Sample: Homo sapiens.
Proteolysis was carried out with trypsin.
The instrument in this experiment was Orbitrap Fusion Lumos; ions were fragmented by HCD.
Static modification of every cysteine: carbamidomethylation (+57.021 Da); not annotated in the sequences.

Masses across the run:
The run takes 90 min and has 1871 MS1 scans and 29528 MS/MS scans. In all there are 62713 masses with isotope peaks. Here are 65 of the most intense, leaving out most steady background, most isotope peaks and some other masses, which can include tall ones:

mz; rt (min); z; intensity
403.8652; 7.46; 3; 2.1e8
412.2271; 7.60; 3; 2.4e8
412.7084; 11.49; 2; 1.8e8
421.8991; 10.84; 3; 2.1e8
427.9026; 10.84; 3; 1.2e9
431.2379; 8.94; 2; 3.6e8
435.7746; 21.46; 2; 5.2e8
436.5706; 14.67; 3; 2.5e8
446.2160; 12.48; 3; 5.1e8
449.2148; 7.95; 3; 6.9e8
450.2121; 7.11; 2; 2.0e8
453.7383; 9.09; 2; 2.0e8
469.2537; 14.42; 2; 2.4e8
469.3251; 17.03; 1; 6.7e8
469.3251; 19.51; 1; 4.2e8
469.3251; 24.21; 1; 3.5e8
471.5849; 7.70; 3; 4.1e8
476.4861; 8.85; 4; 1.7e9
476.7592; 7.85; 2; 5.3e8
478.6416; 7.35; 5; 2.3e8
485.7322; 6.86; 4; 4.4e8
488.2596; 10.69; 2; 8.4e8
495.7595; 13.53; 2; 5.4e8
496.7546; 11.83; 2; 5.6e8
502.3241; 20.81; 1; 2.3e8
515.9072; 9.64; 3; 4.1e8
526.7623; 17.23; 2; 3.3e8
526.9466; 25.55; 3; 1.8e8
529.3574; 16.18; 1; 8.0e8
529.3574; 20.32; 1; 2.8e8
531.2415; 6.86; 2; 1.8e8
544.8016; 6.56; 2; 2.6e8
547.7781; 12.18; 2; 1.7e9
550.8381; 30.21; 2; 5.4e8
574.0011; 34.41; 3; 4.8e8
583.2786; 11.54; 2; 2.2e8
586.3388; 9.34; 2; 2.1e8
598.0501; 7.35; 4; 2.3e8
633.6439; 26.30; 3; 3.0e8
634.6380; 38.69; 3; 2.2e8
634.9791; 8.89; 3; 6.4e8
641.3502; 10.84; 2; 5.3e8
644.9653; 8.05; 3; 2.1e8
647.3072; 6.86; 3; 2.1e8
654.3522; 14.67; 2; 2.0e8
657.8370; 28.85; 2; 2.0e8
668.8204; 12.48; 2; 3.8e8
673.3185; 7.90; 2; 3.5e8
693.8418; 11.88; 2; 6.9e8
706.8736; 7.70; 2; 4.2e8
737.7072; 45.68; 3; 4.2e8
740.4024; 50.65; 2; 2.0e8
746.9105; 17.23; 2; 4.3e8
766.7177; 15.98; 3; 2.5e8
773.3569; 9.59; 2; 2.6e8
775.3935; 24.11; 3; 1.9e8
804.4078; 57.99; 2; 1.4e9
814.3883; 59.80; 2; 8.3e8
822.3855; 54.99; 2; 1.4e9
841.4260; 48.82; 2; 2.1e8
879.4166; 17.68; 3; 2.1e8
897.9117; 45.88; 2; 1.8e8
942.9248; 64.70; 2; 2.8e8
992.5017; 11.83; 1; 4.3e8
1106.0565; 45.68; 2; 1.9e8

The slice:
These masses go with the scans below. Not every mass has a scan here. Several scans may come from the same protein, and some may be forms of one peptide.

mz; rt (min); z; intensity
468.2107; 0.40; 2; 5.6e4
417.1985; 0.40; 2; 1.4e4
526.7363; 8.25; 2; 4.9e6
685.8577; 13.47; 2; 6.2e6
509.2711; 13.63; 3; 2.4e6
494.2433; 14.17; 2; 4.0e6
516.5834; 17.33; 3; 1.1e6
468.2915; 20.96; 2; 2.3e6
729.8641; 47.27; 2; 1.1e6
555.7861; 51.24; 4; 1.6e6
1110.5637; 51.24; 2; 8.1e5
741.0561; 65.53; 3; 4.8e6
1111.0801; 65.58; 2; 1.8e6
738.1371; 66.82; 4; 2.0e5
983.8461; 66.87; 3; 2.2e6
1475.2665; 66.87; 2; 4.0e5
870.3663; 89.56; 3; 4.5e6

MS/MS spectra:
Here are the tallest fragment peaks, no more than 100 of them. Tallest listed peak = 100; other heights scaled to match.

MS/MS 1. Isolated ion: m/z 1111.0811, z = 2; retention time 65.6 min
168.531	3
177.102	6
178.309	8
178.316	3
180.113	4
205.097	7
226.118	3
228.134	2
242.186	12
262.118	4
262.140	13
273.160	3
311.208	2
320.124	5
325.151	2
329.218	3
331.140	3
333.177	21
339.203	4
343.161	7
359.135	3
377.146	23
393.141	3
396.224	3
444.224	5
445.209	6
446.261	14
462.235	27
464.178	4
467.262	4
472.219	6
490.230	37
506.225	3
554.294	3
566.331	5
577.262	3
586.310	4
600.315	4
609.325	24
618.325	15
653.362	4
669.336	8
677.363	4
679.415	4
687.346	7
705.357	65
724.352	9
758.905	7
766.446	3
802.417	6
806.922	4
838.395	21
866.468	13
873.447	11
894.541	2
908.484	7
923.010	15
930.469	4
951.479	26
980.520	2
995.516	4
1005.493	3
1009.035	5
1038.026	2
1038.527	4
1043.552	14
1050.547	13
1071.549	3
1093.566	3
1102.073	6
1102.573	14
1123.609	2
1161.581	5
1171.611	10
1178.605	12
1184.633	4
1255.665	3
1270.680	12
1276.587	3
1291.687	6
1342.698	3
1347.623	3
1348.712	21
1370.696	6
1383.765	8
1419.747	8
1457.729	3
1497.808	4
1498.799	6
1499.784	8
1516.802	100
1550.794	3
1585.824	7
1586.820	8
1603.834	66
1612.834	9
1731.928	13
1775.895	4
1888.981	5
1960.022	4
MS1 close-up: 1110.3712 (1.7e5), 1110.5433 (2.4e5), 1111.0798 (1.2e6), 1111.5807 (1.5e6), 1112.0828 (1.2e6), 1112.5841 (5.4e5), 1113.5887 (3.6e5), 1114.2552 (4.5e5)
Explained peaks: y2 at 262.140, y3 at 333.177, y4 at 446.261, y5 at 609.325, y6 at 724.352, y7 at 838.395, y8 at 951.479, y9 at 1050.547, y10 at 1178.605, y11 at 1291.687, y12 at 1348.712, y13 at 1419.747, y14 at 1516.802, y14 2+ at 758.905, y15 at 1603.834, y16 at 1731.928, y16 2+ at 866.468, y17 2+ at 923.010, y19 2+ at 1009.035, b2 at 205.097, b3 at 262.118, b4 at 377.146, b5 at 490.230, b6 at 618.325, b7 at 705.357, b8 at 802.417, b9 at 873.447, b10 at 930.469, b11 at 1043.552, b12 at 1171.611, b12 2+ at 586.310, b13 at 1270.680, b14 at 1383.765, b15 at 1497.808, b16 at 1612.834, b16 2+ at 806.922, b17 at 1775.895, b18 at 1888.981, b19 at 1960.022, b19 2+ at 980.520, b20 2+ at 1038.026, y10-NH3 at 1161.581, y14-H2O at 1498.799, y14-NH3 at 1499.784, y15-H2O at 1585.824, y15-NH3 at 1586.820, b4-H2O at 359.135, b5-H2O at 472.219, b6-H2O at 600.315, b7-H2O at 687.346, a2 at 177.102, a5 at 462.235, a7 at 677.363, prec-H2O 2+ at 1102.073, prec-NH3 2+ at 1102.573, internal-PAG at 226.118, internal-QV at 228.134, internal-LK at 242.186, internal-LKS-H2O at 311.208, internal-FGD at 320.124, internal-LKS at 329.218, internal-PAGL at 339.203, internal-LND at 343.161, internal-NDY at 393.141, internal-PAGLQ at 467.262, internal-LNDY at 506.225, internal-PAGLQV at 566.331, b20 2+ M+1 at 1038.527
Top hit: GFGDLKSPAGLQVLNDYLADK, 99%

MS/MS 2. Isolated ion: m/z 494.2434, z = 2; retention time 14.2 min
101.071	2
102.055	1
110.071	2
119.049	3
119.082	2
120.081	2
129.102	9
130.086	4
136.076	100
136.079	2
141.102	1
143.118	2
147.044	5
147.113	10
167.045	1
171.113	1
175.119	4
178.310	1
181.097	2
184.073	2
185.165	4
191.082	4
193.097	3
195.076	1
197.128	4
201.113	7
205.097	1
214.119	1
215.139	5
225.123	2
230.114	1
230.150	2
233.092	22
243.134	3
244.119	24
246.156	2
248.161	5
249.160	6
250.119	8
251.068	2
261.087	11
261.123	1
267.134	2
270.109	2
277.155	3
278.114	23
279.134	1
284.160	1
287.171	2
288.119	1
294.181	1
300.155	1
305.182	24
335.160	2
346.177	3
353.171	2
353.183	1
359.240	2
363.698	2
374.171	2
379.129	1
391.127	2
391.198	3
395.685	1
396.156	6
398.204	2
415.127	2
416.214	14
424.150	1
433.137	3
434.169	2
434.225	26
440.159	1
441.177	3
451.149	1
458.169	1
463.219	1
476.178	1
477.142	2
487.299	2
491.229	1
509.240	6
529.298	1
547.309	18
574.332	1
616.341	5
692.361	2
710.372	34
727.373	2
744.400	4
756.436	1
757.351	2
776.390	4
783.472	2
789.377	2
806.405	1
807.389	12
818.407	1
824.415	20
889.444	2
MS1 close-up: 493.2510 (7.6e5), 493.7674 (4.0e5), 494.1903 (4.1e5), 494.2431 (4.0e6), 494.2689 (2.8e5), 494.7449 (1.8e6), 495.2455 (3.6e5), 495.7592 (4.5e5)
Explained peaks: y1 at 147.113, y2 at 248.161, y3 at 305.182, y4 at 434.225, y5 at 547.309, y6 at 710.372, y7 at 824.415, b2 at 278.114, b3 at 441.177, y1-H2O at 129.102, y1-NH3 at 130.086, y2-H2O at 230.150, y3-H2O at 287.171, y4-H2O at 416.214, y5-H2O at 529.298, y6-H2O at 692.361, y7-H2O at 806.405, y7-NH3 at 807.389, b2-NH3 at 261.087, b3-NH3 at 424.150, a2 at 250.119, internal-IE-CO at 215.139, internal-IE-H2O at 225.123, internal-IE at 243.134, internal-YI-CO at 249.160, internal-EGT-H2O at 270.109, internal-YI at 277.155, internal-EGT at 288.119, internal-IEG at 300.155, internal-NYI at 391.198, internal-YIEG at 463.219, imm. E at 102.055, imm. Y at 136.076
Top hit: YNYIEGTK, 99%

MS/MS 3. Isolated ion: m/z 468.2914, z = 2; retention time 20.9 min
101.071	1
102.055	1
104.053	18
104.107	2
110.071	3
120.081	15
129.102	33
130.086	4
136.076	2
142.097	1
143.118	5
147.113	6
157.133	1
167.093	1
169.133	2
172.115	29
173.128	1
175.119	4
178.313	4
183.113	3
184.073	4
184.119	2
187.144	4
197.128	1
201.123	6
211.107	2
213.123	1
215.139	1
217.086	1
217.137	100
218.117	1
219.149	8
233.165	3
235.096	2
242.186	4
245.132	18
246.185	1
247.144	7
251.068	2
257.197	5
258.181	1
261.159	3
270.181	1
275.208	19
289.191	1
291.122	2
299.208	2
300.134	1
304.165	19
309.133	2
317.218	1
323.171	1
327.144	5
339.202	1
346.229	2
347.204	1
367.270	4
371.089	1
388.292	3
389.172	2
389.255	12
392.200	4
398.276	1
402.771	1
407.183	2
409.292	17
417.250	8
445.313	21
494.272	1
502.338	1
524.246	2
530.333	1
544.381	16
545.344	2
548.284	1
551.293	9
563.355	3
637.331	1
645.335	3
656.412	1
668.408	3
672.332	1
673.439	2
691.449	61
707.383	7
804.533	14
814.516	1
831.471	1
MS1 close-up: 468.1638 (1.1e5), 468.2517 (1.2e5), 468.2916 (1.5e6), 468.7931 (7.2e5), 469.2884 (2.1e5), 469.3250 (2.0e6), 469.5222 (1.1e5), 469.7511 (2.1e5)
Explained peaks: y1 at 147.113, y2 at 275.208, y3 at 388.292, y4 at 445.313, y5 at 544.381, y6 at 691.449, y6 2+ at 346.229, y7 at 804.533, y7 2+ at 402.771, b2 at 245.132, b3 at 392.200, b5 at 548.284, y1-H2O at 129.102, y1-NH3 at 130.086, y2-H2O at 257.197, y2-NH3 at 258.181, a2 at 217.137, internal-FV-CO at 219.149, internal-IF-CO at 233.165, internal-IK at 242.186, internal-FV at 247.144, internal-IF at 261.159, internal-VGI at 270.181, internal-GIK at 299.208, internal-FVG at 304.165, internal-VGIK at 398.276, internal-IFVG at 417.250, imm. M at 104.053, imm. F at 120.081
Top hit: MIFVGIKK, 99%

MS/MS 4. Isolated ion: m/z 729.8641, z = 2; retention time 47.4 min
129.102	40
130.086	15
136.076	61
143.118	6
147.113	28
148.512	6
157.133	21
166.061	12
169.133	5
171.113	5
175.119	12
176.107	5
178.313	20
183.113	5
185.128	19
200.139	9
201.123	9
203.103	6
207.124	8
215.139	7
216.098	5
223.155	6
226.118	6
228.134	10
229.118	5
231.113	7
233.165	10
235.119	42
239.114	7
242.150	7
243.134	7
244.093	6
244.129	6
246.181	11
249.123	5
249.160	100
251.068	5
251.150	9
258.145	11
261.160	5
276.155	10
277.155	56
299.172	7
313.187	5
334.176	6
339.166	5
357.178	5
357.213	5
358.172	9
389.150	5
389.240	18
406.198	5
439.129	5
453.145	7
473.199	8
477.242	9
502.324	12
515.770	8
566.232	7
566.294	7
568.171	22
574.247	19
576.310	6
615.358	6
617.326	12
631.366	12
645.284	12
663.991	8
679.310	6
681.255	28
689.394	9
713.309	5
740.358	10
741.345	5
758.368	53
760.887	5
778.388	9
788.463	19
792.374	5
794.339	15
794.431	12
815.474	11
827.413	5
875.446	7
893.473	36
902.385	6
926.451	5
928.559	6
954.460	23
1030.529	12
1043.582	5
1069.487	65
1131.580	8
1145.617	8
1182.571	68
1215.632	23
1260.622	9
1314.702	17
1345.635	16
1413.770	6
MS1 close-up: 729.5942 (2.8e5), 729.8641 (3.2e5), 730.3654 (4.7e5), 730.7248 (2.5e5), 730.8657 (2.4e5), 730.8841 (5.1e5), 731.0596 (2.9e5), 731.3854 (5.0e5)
Explained peaks: y1 at 147.113, y2 at 276.155, y3 at 389.240, y4 at 502.324, y5 at 631.366, y6 at 794.431, y7 at 954.460, y8 at 1069.487, y9 at 1182.571, y10 at 1345.635, b2 at 277.155, y1-H2O at 129.102, y1-NH3 at 130.086, y2-H2O at 258.145, a2 at 249.160, internal-IDC at 389.150, internal-YEI at 406.198, internal-DCY at 439.129, internal-CYE at 453.145, internal-DCYE at 568.171, imm. Y at 136.076
Top hit: IYIDCYEIIEK, 99%

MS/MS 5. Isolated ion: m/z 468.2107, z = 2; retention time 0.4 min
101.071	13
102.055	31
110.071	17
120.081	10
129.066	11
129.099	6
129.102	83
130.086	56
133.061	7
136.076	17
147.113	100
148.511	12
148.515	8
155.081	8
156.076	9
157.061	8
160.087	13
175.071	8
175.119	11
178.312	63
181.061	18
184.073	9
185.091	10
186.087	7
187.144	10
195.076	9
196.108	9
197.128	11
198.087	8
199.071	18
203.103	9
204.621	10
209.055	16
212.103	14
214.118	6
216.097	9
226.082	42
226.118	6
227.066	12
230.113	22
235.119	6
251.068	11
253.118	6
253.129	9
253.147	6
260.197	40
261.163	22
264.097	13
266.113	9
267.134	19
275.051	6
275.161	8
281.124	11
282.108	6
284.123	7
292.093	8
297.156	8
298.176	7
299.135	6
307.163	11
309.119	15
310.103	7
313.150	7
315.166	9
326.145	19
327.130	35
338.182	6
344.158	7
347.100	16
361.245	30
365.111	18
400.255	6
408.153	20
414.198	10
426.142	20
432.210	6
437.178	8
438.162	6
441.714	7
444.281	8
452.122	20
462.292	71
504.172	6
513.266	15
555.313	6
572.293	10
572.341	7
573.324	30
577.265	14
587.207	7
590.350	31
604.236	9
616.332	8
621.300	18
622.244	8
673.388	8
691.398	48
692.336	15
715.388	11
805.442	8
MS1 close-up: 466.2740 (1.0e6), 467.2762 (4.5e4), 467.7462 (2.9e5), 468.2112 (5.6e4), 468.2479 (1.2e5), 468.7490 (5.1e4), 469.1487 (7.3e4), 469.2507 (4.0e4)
Explained peaks: nothing assigned
Top hit: none found
Several fragments fit a peptide of similar m/z: ENTQTTIK (2+, m/z 467.75): y1 at 147.113, y2 at 260.197, y3 at 361.245, y4 at 462.292, y5 at 590.350, y6 at 691.398, y7 at 805.442

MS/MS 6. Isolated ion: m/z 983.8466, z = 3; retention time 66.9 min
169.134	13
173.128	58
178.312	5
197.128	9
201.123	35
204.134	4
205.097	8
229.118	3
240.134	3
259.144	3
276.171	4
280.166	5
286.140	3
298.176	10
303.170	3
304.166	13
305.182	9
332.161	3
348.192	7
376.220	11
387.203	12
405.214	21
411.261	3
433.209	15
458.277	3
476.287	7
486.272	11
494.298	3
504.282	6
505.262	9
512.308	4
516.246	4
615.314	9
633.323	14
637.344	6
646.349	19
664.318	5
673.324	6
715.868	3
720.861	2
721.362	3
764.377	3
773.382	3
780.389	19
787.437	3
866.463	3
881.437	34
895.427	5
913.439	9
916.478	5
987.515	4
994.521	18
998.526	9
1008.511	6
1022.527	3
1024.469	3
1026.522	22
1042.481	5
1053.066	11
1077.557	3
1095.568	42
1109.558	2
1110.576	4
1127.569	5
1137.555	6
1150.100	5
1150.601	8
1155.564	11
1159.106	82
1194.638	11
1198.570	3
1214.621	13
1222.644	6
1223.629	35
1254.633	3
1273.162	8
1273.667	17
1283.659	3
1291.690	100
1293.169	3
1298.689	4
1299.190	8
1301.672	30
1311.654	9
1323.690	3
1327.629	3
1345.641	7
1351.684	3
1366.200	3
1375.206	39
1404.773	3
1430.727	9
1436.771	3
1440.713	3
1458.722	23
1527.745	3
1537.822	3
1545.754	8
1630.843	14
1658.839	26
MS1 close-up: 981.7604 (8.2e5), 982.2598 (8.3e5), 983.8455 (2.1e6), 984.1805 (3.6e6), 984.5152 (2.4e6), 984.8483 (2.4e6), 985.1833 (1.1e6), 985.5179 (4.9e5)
Explained peaks: y2 at 204.134, y3 at 305.182, y4 at 376.220, y5 at 505.262, y7 at 780.389, y8 at 881.437, y9 at 994.521, y10 at 1095.568, y11 at 1194.638, y12 at 1291.690, y12 2+ at 646.349, y13 at 1404.773, y20 2+ at 1053.066, y21 2+ at 1110.576, y23 2+ at 1223.629, y24 2+ at 1273.162, y25 2+ at 1301.672, y26 2+ at 1375.206, b2 at 201.123, b3 at 348.192, b4 at 405.214, b5 at 504.282, b6 at 633.323, b14 at 1458.722, b15 at 1545.754, b15 2+ at 773.382, b16 at 1658.839, b22 2+ at 1159.106, y10-H2O at 1077.557, y12-H2O 2+ at 637.344, y19-H2O 2+ at 987.515, y25-NH3 2+ at 1293.169, y26-H2O 2+ at 1366.200, b4-H2O at 387.203, b5-H2O at 486.272, b6-H2O at 615.314, b14-H2O at 1440.713, b14-H2O 2+ at 720.861, b15-H2O at 1527.745, b15-H2O 2+ at 764.377, b22-H2O 2+ at 1150.100, b22-NH3 2+ at 1150.601, b23-NH3 2+ at 1214.621, a2 at 173.128, a5 at 476.287, a14 at 1430.727, a16 at 1630.843, internal-PV-CO at 169.134, internal-PV at 197.128, internal-FG at 205.097, internal-VE at 229.118, internal-SIP-H2O at 280.166, internal-GVE at 286.140, internal-SIP at 298.176, internal-VFG at 304.166, internal-IPVT at 411.261, internal-FGVE at 433.209, internal-PVTLT at 512.308, b14-H2O 2+ M+1 at 721.362, y24 2+ M+1 at 1273.667
Top hit: TVFGVEPDLTREGGSIPVTLTFQEATGK, 99%

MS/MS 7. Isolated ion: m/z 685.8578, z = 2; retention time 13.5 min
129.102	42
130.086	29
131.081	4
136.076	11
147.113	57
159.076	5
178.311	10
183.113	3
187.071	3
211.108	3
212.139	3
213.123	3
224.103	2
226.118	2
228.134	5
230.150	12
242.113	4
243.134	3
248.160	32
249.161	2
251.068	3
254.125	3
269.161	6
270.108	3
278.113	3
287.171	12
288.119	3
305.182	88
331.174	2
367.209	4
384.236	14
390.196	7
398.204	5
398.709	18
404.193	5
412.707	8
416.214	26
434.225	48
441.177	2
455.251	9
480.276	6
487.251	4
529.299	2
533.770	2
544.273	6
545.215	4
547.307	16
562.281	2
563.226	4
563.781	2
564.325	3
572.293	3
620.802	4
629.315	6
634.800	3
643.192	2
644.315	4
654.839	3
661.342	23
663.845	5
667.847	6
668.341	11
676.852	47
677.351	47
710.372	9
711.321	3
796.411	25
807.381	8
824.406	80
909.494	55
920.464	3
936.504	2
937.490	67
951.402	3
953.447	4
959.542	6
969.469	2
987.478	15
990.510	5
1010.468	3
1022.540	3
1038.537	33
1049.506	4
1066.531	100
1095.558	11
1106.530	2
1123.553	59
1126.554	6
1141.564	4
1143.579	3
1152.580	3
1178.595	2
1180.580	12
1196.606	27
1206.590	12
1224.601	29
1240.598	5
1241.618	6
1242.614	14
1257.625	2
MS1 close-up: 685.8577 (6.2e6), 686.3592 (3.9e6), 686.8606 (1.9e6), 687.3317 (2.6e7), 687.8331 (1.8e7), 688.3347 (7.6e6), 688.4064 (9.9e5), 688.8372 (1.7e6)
Against scan 2, this peptide measures about 383.23 Da heavier. Shared peaks include scan 2's y1, y2, y3, y4 and y6. Shifted by that mass: scan 2's b2 to 661.342 (b5 here), b3 to 824.406 (b6 here).
Explained peaks: y1 at 147.113, y2 at 248.160, y3 at 305.182, y4 at 434.225, y6 at 710.372, y8 at 987.478, y9 at 1143.579, y9 2+ at 572.293, y10 at 1257.625, y10 2+ at 629.315, b2 at 228.134, b3 at 384.236, b5 at 661.342, b5 2+ at 331.174, b6 at 824.406, b6 2+ at 412.707, b7 at 937.490, b8 at 1066.531, b8 2+ at 533.770, b9 at 1123.553, b9 2+ at 562.281, b10 at 1224.601, y1-H2O at 129.102, y1-NH3 at 130.086, y2-H2O at 230.150, y3-H2O at 287.171, y4-H2O at 416.214, y8-H2O at 969.469, y9-NH3 at 1126.554, y9-NH3 2+ at 563.781, y10-NH3 at 1240.598, y10-NH3 2+ at 620.802, b2-NH3 at 211.108, b3-NH3 at 367.209, b5-NH3 at 644.315, b6-NH3 at 807.381, b6-NH3 2+ at 404.193, b7-NH3 at 920.464, b8-NH3 at 1049.506, b9-NH3 at 1106.530, b10-H2O at 1206.590, a6 at 796.411, a7 at 909.494, a8 at 1038.537, a9 at 1095.558, a10 at 1196.606, prec-H2O 2+ at 676.852, internal-GT-CO at 131.081, internal-GT at 159.076, internal-EG at 187.071, internal-IE at 243.134, internal-EGT-H2O at 270.108, internal-YN at 278.113, internal-EGT at 288.119, internal-YNY at 441.177, imm. Y at 136.076, prec-H2O 2+ M+1 at 677.351
Top hit: LNRYNYIEGTK, 70%; alternatively LNRNYYIEGTK, 25%
These differ by one swap of neighbours.

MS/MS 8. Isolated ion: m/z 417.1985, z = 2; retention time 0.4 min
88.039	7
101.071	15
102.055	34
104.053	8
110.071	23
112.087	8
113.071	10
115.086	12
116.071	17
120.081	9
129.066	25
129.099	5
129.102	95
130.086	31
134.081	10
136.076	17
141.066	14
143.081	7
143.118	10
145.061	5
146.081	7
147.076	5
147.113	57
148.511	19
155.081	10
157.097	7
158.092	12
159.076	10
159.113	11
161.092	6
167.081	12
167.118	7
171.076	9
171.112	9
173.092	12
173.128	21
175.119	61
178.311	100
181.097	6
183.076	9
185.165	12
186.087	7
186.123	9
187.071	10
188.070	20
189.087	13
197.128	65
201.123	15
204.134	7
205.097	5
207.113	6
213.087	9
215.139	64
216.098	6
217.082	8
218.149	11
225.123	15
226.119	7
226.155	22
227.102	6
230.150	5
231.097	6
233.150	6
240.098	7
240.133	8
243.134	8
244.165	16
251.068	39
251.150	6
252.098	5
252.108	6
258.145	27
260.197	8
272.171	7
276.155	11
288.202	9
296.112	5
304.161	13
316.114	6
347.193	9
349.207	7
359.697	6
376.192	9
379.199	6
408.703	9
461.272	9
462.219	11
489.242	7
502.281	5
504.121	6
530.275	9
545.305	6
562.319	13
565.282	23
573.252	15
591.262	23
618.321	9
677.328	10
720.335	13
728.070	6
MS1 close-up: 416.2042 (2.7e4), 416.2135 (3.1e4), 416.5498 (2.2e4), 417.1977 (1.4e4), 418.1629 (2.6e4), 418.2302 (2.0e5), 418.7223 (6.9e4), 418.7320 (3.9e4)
Explained peaks: y1 at 147.113, y2 at 276.155, y3 at 347.193, y4 at 462.219, y5 at 591.262, b2 at 243.134, y1-H2O at 129.102, y1-NH3 at 130.086, y2-H2O at 258.145, y5-H2O at 573.252, b2-H2O at 225.123, a1 at 102.055, a2 at 215.139, internal-EDA at 316.114, imm. D at 88.039
Top hit: EIEDAEK, 45%; alternatively ELEDAEK, 45%
The sequence fits with Ile and with Leu.

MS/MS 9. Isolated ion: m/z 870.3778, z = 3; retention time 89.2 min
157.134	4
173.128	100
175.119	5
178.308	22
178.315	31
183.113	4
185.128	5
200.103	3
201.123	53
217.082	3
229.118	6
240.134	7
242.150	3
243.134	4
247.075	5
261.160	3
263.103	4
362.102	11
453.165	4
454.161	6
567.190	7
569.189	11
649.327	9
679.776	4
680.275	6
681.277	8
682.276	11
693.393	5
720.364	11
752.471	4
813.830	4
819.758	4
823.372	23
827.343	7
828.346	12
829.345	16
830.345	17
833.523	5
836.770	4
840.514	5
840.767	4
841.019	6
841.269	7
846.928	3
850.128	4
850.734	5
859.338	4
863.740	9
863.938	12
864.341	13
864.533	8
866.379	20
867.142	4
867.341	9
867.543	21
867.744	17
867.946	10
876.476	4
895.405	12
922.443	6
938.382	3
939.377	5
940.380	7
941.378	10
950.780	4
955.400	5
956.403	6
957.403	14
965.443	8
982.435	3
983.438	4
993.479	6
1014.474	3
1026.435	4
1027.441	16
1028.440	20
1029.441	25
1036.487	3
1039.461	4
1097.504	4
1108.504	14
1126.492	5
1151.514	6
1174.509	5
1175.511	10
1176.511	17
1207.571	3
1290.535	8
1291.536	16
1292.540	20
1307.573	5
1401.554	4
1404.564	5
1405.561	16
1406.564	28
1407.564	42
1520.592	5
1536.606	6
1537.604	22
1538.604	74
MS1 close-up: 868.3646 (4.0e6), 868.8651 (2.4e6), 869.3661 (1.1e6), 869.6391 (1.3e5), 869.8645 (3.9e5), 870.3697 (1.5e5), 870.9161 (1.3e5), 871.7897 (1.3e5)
Explained peaks: nothing assigned
Top hit: unidentified

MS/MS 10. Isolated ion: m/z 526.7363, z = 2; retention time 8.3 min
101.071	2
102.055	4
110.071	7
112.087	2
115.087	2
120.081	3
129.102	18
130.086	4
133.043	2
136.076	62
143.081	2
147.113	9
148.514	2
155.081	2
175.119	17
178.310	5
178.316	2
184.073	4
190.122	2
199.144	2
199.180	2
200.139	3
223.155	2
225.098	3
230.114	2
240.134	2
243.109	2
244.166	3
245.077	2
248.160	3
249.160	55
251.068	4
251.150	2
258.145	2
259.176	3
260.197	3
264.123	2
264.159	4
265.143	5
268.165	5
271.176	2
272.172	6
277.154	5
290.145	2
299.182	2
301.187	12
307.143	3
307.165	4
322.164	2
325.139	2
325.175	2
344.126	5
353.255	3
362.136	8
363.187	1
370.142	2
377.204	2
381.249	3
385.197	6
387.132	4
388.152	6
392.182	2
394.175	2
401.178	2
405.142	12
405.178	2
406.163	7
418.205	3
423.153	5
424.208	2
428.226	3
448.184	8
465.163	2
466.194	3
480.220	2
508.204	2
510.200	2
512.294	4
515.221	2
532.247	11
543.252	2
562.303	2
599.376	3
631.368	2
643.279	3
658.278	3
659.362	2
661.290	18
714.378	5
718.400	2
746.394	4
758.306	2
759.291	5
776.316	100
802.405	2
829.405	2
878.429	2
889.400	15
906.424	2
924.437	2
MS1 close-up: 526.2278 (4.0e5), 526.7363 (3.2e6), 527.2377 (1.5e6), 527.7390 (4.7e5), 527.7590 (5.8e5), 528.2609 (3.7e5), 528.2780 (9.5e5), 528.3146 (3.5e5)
Explained peaks: y1 at 175.119, y2 at 290.145, y3 at 418.205, y4 at 532.247, y5 at 661.290, y6 at 776.316, y7 at 889.400, b2 at 277.154, b3 at 392.182, y3-NH3 at 401.178, y4-NH3 at 515.221, y5-H2O at 643.279, y6-H2O at 758.306, y6-NH3 at 759.291, a2 at 249.160, internal-NQ at 243.109, internal-DE at 245.077, imm. Q at 101.071, imm. E at 102.055, imm. R-NH3 at 112.087, imm. Y at 136.076
Top hit: YIDENQDR, 99%

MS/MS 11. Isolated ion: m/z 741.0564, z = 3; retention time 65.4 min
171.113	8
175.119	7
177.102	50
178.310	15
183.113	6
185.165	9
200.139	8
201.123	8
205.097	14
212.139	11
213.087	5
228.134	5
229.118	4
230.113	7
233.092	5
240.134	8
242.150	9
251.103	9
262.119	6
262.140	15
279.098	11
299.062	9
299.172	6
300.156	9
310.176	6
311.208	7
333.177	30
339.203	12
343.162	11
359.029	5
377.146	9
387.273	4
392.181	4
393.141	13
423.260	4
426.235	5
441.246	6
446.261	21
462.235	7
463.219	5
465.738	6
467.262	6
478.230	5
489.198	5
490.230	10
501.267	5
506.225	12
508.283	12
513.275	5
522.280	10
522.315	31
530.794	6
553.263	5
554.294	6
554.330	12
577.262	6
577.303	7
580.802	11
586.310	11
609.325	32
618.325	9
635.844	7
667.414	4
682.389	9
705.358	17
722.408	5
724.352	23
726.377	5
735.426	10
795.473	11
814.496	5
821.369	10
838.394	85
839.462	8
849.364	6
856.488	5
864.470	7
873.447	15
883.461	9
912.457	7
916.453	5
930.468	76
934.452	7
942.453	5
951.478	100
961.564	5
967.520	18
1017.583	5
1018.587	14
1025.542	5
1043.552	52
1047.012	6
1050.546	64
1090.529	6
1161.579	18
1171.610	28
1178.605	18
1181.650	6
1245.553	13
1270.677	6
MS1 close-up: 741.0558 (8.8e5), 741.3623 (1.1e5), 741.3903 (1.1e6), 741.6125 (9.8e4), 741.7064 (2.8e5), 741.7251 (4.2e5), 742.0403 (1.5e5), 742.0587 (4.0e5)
The same neutral mass as scan 1, in a different charge state and at about the same time. Recurring here: that scan's y3, y4, y5, y6, y7, y8, y9 and y10.
Explained peaks: y2 at 262.140, y3 at 333.177, y4 at 446.261, y5 at 609.325, y6 at 724.352, y7 at 838.394, y8 at 951.478, y9 at 1050.546, y10 at 1178.605, b2 at 205.097, b3 at 262.119, b4 at 377.146, b5 at 490.230, b6 at 618.325, b7 at 705.358, b9 at 873.447, b10 at 930.468, b10 2+ at 465.738, b11 at 1043.552, b11 2+ at 522.280, b12 at 1171.610, b12 2+ at 586.310, b13 at 1270.677, b13 2+ at 635.844, y7-NH3 at 821.369, y8-NH3 at 934.452, y10-NH3 at 1161.579, y10-H2O 2+ at 580.802, b10-H2O at 912.457, b11-H2O at 1025.542, b11-H2O 2+ at 513.275, b12-H2O 2+ at 577.303, a2 at 177.102, a5 at 462.235, internal-GL at 171.113, internal-QV-CO at 200.139, internal-DL-CO at 201.123, internal-QV at 228.134, internal-DL at 229.118, internal-LQ at 242.150, internal-DY-CO at 251.103, internal-DY at 279.098, internal-GLQ at 299.172, internal-LAD at 300.156, internal-PAGL at 339.203, internal-LND at 343.162, internal-DYL at 392.181, internal-NDY at 393.141, internal-DYLA at 463.219, internal-PAGLQ at 467.262, internal-LNDY at 506.225
Top hit: GFGDLKSPAGLQVLNDYLADK, 99%

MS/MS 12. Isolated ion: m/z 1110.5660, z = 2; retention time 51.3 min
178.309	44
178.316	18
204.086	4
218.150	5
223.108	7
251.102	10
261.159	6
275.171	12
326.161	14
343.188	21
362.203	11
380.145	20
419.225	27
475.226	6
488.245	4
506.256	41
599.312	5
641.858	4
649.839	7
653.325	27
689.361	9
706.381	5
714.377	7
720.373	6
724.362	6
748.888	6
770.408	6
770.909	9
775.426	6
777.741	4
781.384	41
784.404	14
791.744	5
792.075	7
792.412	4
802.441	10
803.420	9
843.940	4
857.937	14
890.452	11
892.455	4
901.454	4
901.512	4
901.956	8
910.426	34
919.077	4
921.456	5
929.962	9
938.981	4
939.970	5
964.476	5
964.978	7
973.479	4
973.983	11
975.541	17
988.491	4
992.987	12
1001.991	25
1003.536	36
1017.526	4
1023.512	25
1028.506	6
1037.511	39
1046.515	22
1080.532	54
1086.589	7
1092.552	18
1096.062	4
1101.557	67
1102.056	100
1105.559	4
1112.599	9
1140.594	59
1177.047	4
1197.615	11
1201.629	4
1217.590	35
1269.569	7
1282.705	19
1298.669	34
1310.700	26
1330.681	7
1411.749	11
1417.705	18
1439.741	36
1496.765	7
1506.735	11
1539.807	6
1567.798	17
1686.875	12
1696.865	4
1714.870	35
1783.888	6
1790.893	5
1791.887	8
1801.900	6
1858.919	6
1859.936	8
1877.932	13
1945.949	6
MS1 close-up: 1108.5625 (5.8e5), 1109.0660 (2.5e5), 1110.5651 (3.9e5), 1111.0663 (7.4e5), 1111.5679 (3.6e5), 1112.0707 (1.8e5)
Explained peaks: y2 at 218.150, y3 at 275.171, y4 at 362.203, y5 at 419.225, y7 at 653.325, y8 at 724.362, y9 at 781.384, y10 at 910.426, y11 at 1023.512, y12 at 1080.532, y13 at 1217.590, y14 at 1330.681, y15 at 1417.705, y19 at 1877.932, y20 2+ at 1017.526, b2 at 343.188, b3 at 506.256, b6 at 803.420, b7 at 890.452, b8 at 1003.536, b9 at 1140.594, b10 at 1197.615, b10 2+ at 599.312, b11 at 1310.700, b12 at 1439.741, b12 2+ at 720.373, b13 at 1496.765, b13 2+ at 748.888, b14 at 1567.798, b14 2+ at 784.404, b15 at 1714.870, b15 2+ at 857.937, b16 at 1801.900, b16 2+ at 901.454, b17 at 1858.919, b17 2+ at 929.962, b18 at 1945.949, b18 2+ at 973.479, b19 2+ at 1001.991, b20 2+ at 1037.511, y19-H2O at 1859.936, b2-NH3 at 326.161, b3-H2O at 488.245, b15-H2O at 1696.865, b16-H2O at 1783.888, b16-H2O 2+ at 892.455, b17-NH3 2+ at 921.456, b18-H2O 2+ at 964.476, b19-H2O 2+ at 992.987, b20-H2O 2+ at 1028.506, a6 at 775.426, a8 at 975.541, a9 at 1112.599, a11 at 1282.705, a12 at 1411.749, a14 at 1539.807, a15 at 1686.875, prec-H2O 2+ at 1101.557, prec-NH3 2+ at 1102.056, b16 2+ M+1 at 901.956, b18-H2O 2+ M+1 at 964.978
Top hit: WRYPSLSLHGIEGAFSGSGAK, 99%

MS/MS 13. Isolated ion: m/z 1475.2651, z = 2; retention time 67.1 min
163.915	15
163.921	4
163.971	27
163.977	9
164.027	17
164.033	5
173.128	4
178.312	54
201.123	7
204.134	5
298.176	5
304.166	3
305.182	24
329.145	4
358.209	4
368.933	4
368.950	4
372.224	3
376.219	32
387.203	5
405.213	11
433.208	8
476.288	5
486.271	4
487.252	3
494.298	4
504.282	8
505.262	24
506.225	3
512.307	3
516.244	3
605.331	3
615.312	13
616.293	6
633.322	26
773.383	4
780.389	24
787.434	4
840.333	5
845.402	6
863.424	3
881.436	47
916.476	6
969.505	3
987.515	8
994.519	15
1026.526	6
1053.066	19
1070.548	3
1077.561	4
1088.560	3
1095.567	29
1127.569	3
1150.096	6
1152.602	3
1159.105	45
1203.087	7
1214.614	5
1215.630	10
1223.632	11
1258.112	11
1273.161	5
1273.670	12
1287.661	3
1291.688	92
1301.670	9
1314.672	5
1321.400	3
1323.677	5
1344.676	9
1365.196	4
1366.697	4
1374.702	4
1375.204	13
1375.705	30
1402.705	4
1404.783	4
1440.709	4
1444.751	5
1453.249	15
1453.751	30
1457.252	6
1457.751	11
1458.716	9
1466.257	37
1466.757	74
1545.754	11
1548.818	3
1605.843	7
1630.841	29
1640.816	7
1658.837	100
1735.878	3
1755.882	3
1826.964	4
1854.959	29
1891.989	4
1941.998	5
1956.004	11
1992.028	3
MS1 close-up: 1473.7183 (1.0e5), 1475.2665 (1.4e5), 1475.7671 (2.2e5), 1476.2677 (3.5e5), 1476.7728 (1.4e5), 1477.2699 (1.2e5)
The same neutral mass as scan 6, in a different charge state and at about the same time. Shared peaks include that scan's y10, y12, y13, y20 2+, y23 2+, y24 2+, y25 2+ and y26 2+.
Explained peaks: y2 at 204.134, y3 at 305.182, y4 at 376.219, y5 at 505.262, y7 at 780.389, y8 at 881.436, y9 at 994.519, y10 at 1095.567, y12 at 1291.688, y13 at 1404.783, y15 at 1548.818, y16 at 1605.843, y19 at 1992.028, y20 2+ at 1053.066, y23 2+ at 1223.632, y24 2+ at 1273.161, y25 2+ at 1301.670, y26 2+ at 1375.204, b2 at 201.123, b4 at 405.213, b5 at 504.282, b6 at 633.322, b8 at 845.402, b11 at 1215.630, b12 at 1344.676, b14 at 1458.716, b15 at 1545.754, b15 2+ at 773.383, b16 at 1658.837, b17 at 1755.882, b18 at 1854.959, b19 at 1956.004, b22 2+ at 1159.105, b24 2+ at 1287.661, y4-H2O at 358.209, y5-H2O at 487.252, y6-NH3 at 616.293, y8-H2O at 863.424, y10-H2O at 1077.561, y12-H2O at 1273.670, y19-H2O 2+ at 987.515, y26-NH3 2+ at 1366.697, b4-H2O at 387.203, b5-H2O at 486.271, b6-H2O at 615.312, b14-H2O at 1440.709, b16-H2O at 1640.816, b19-H2O 2+ at 969.505, b20-NH3 2+ at 1026.526, b22-H2O 2+ at 1150.096, b23-NH3 2+ at 1214.614, b25-NH3 2+ at 1314.672, b26-NH3 2+ at 1365.196, a2 at 173.128, a5 at 476.288, a6 at 605.331, a16 at 1630.841, a18 at 1826.964, prec-H2O 2+ at 1466.257, prec-NH3 2+ at 1466.757, internal-SIP at 298.176, internal-VFG at 304.166, internal-QEA at 329.145, internal-FGVE at 433.208, internal-TFQE at 506.225, internal-PVTLT at 512.307, y26 2+ M+1 at 1375.705
Top hit: TVFGVEPDLTREGGSIPVTLTFQEATGK, 99%

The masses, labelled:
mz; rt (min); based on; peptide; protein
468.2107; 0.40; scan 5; no label; -
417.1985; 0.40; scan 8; EIEDAEK (I or L uncertain); PSMD6 (or a close relative)
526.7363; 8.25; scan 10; YIDENQDR; CNDP2
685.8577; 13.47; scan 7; LNRYNYIEGTK (uncertain); CNDP2, if the peptide is right
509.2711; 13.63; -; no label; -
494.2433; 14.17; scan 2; YNYIEGTK; CNDP2
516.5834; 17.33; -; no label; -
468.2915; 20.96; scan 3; MIFVGIKK; CYCS
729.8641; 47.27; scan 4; IYIDCYEIIEK; COL12A1
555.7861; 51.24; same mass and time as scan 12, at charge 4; WRYPSLSLHGIEGAFSGSGAK; CNDP2
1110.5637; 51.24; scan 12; WRYPSLSLHGIEGAFSGSGAK; CNDP2
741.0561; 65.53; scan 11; GFGDLKSPAGLQVLNDYLADK; EEF1B2
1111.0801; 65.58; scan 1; GFGDLKSPAGLQVLNDYLADK; EEF1B2
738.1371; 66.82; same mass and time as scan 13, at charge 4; TVFGVEPDLTREGGSIPVTLTFQEATGK; CNDP2
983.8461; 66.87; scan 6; TVFGVEPDLTREGGSIPVTLTFQEATGK; CNDP2
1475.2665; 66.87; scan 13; TVFGVEPDLTREGGSIPVTLTFQEATGK; CNDP2
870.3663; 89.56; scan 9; no label; -

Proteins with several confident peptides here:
- Scans 2, 6, 10, 12 and 13: 4 peptides of Cytosolic non-specific dipeptidase (CNDP2, Q96KP4). These scans cover residues 10-17, 309-329, 403-430 and 454-461 of its 475 residues. Scan 7 may belong here too.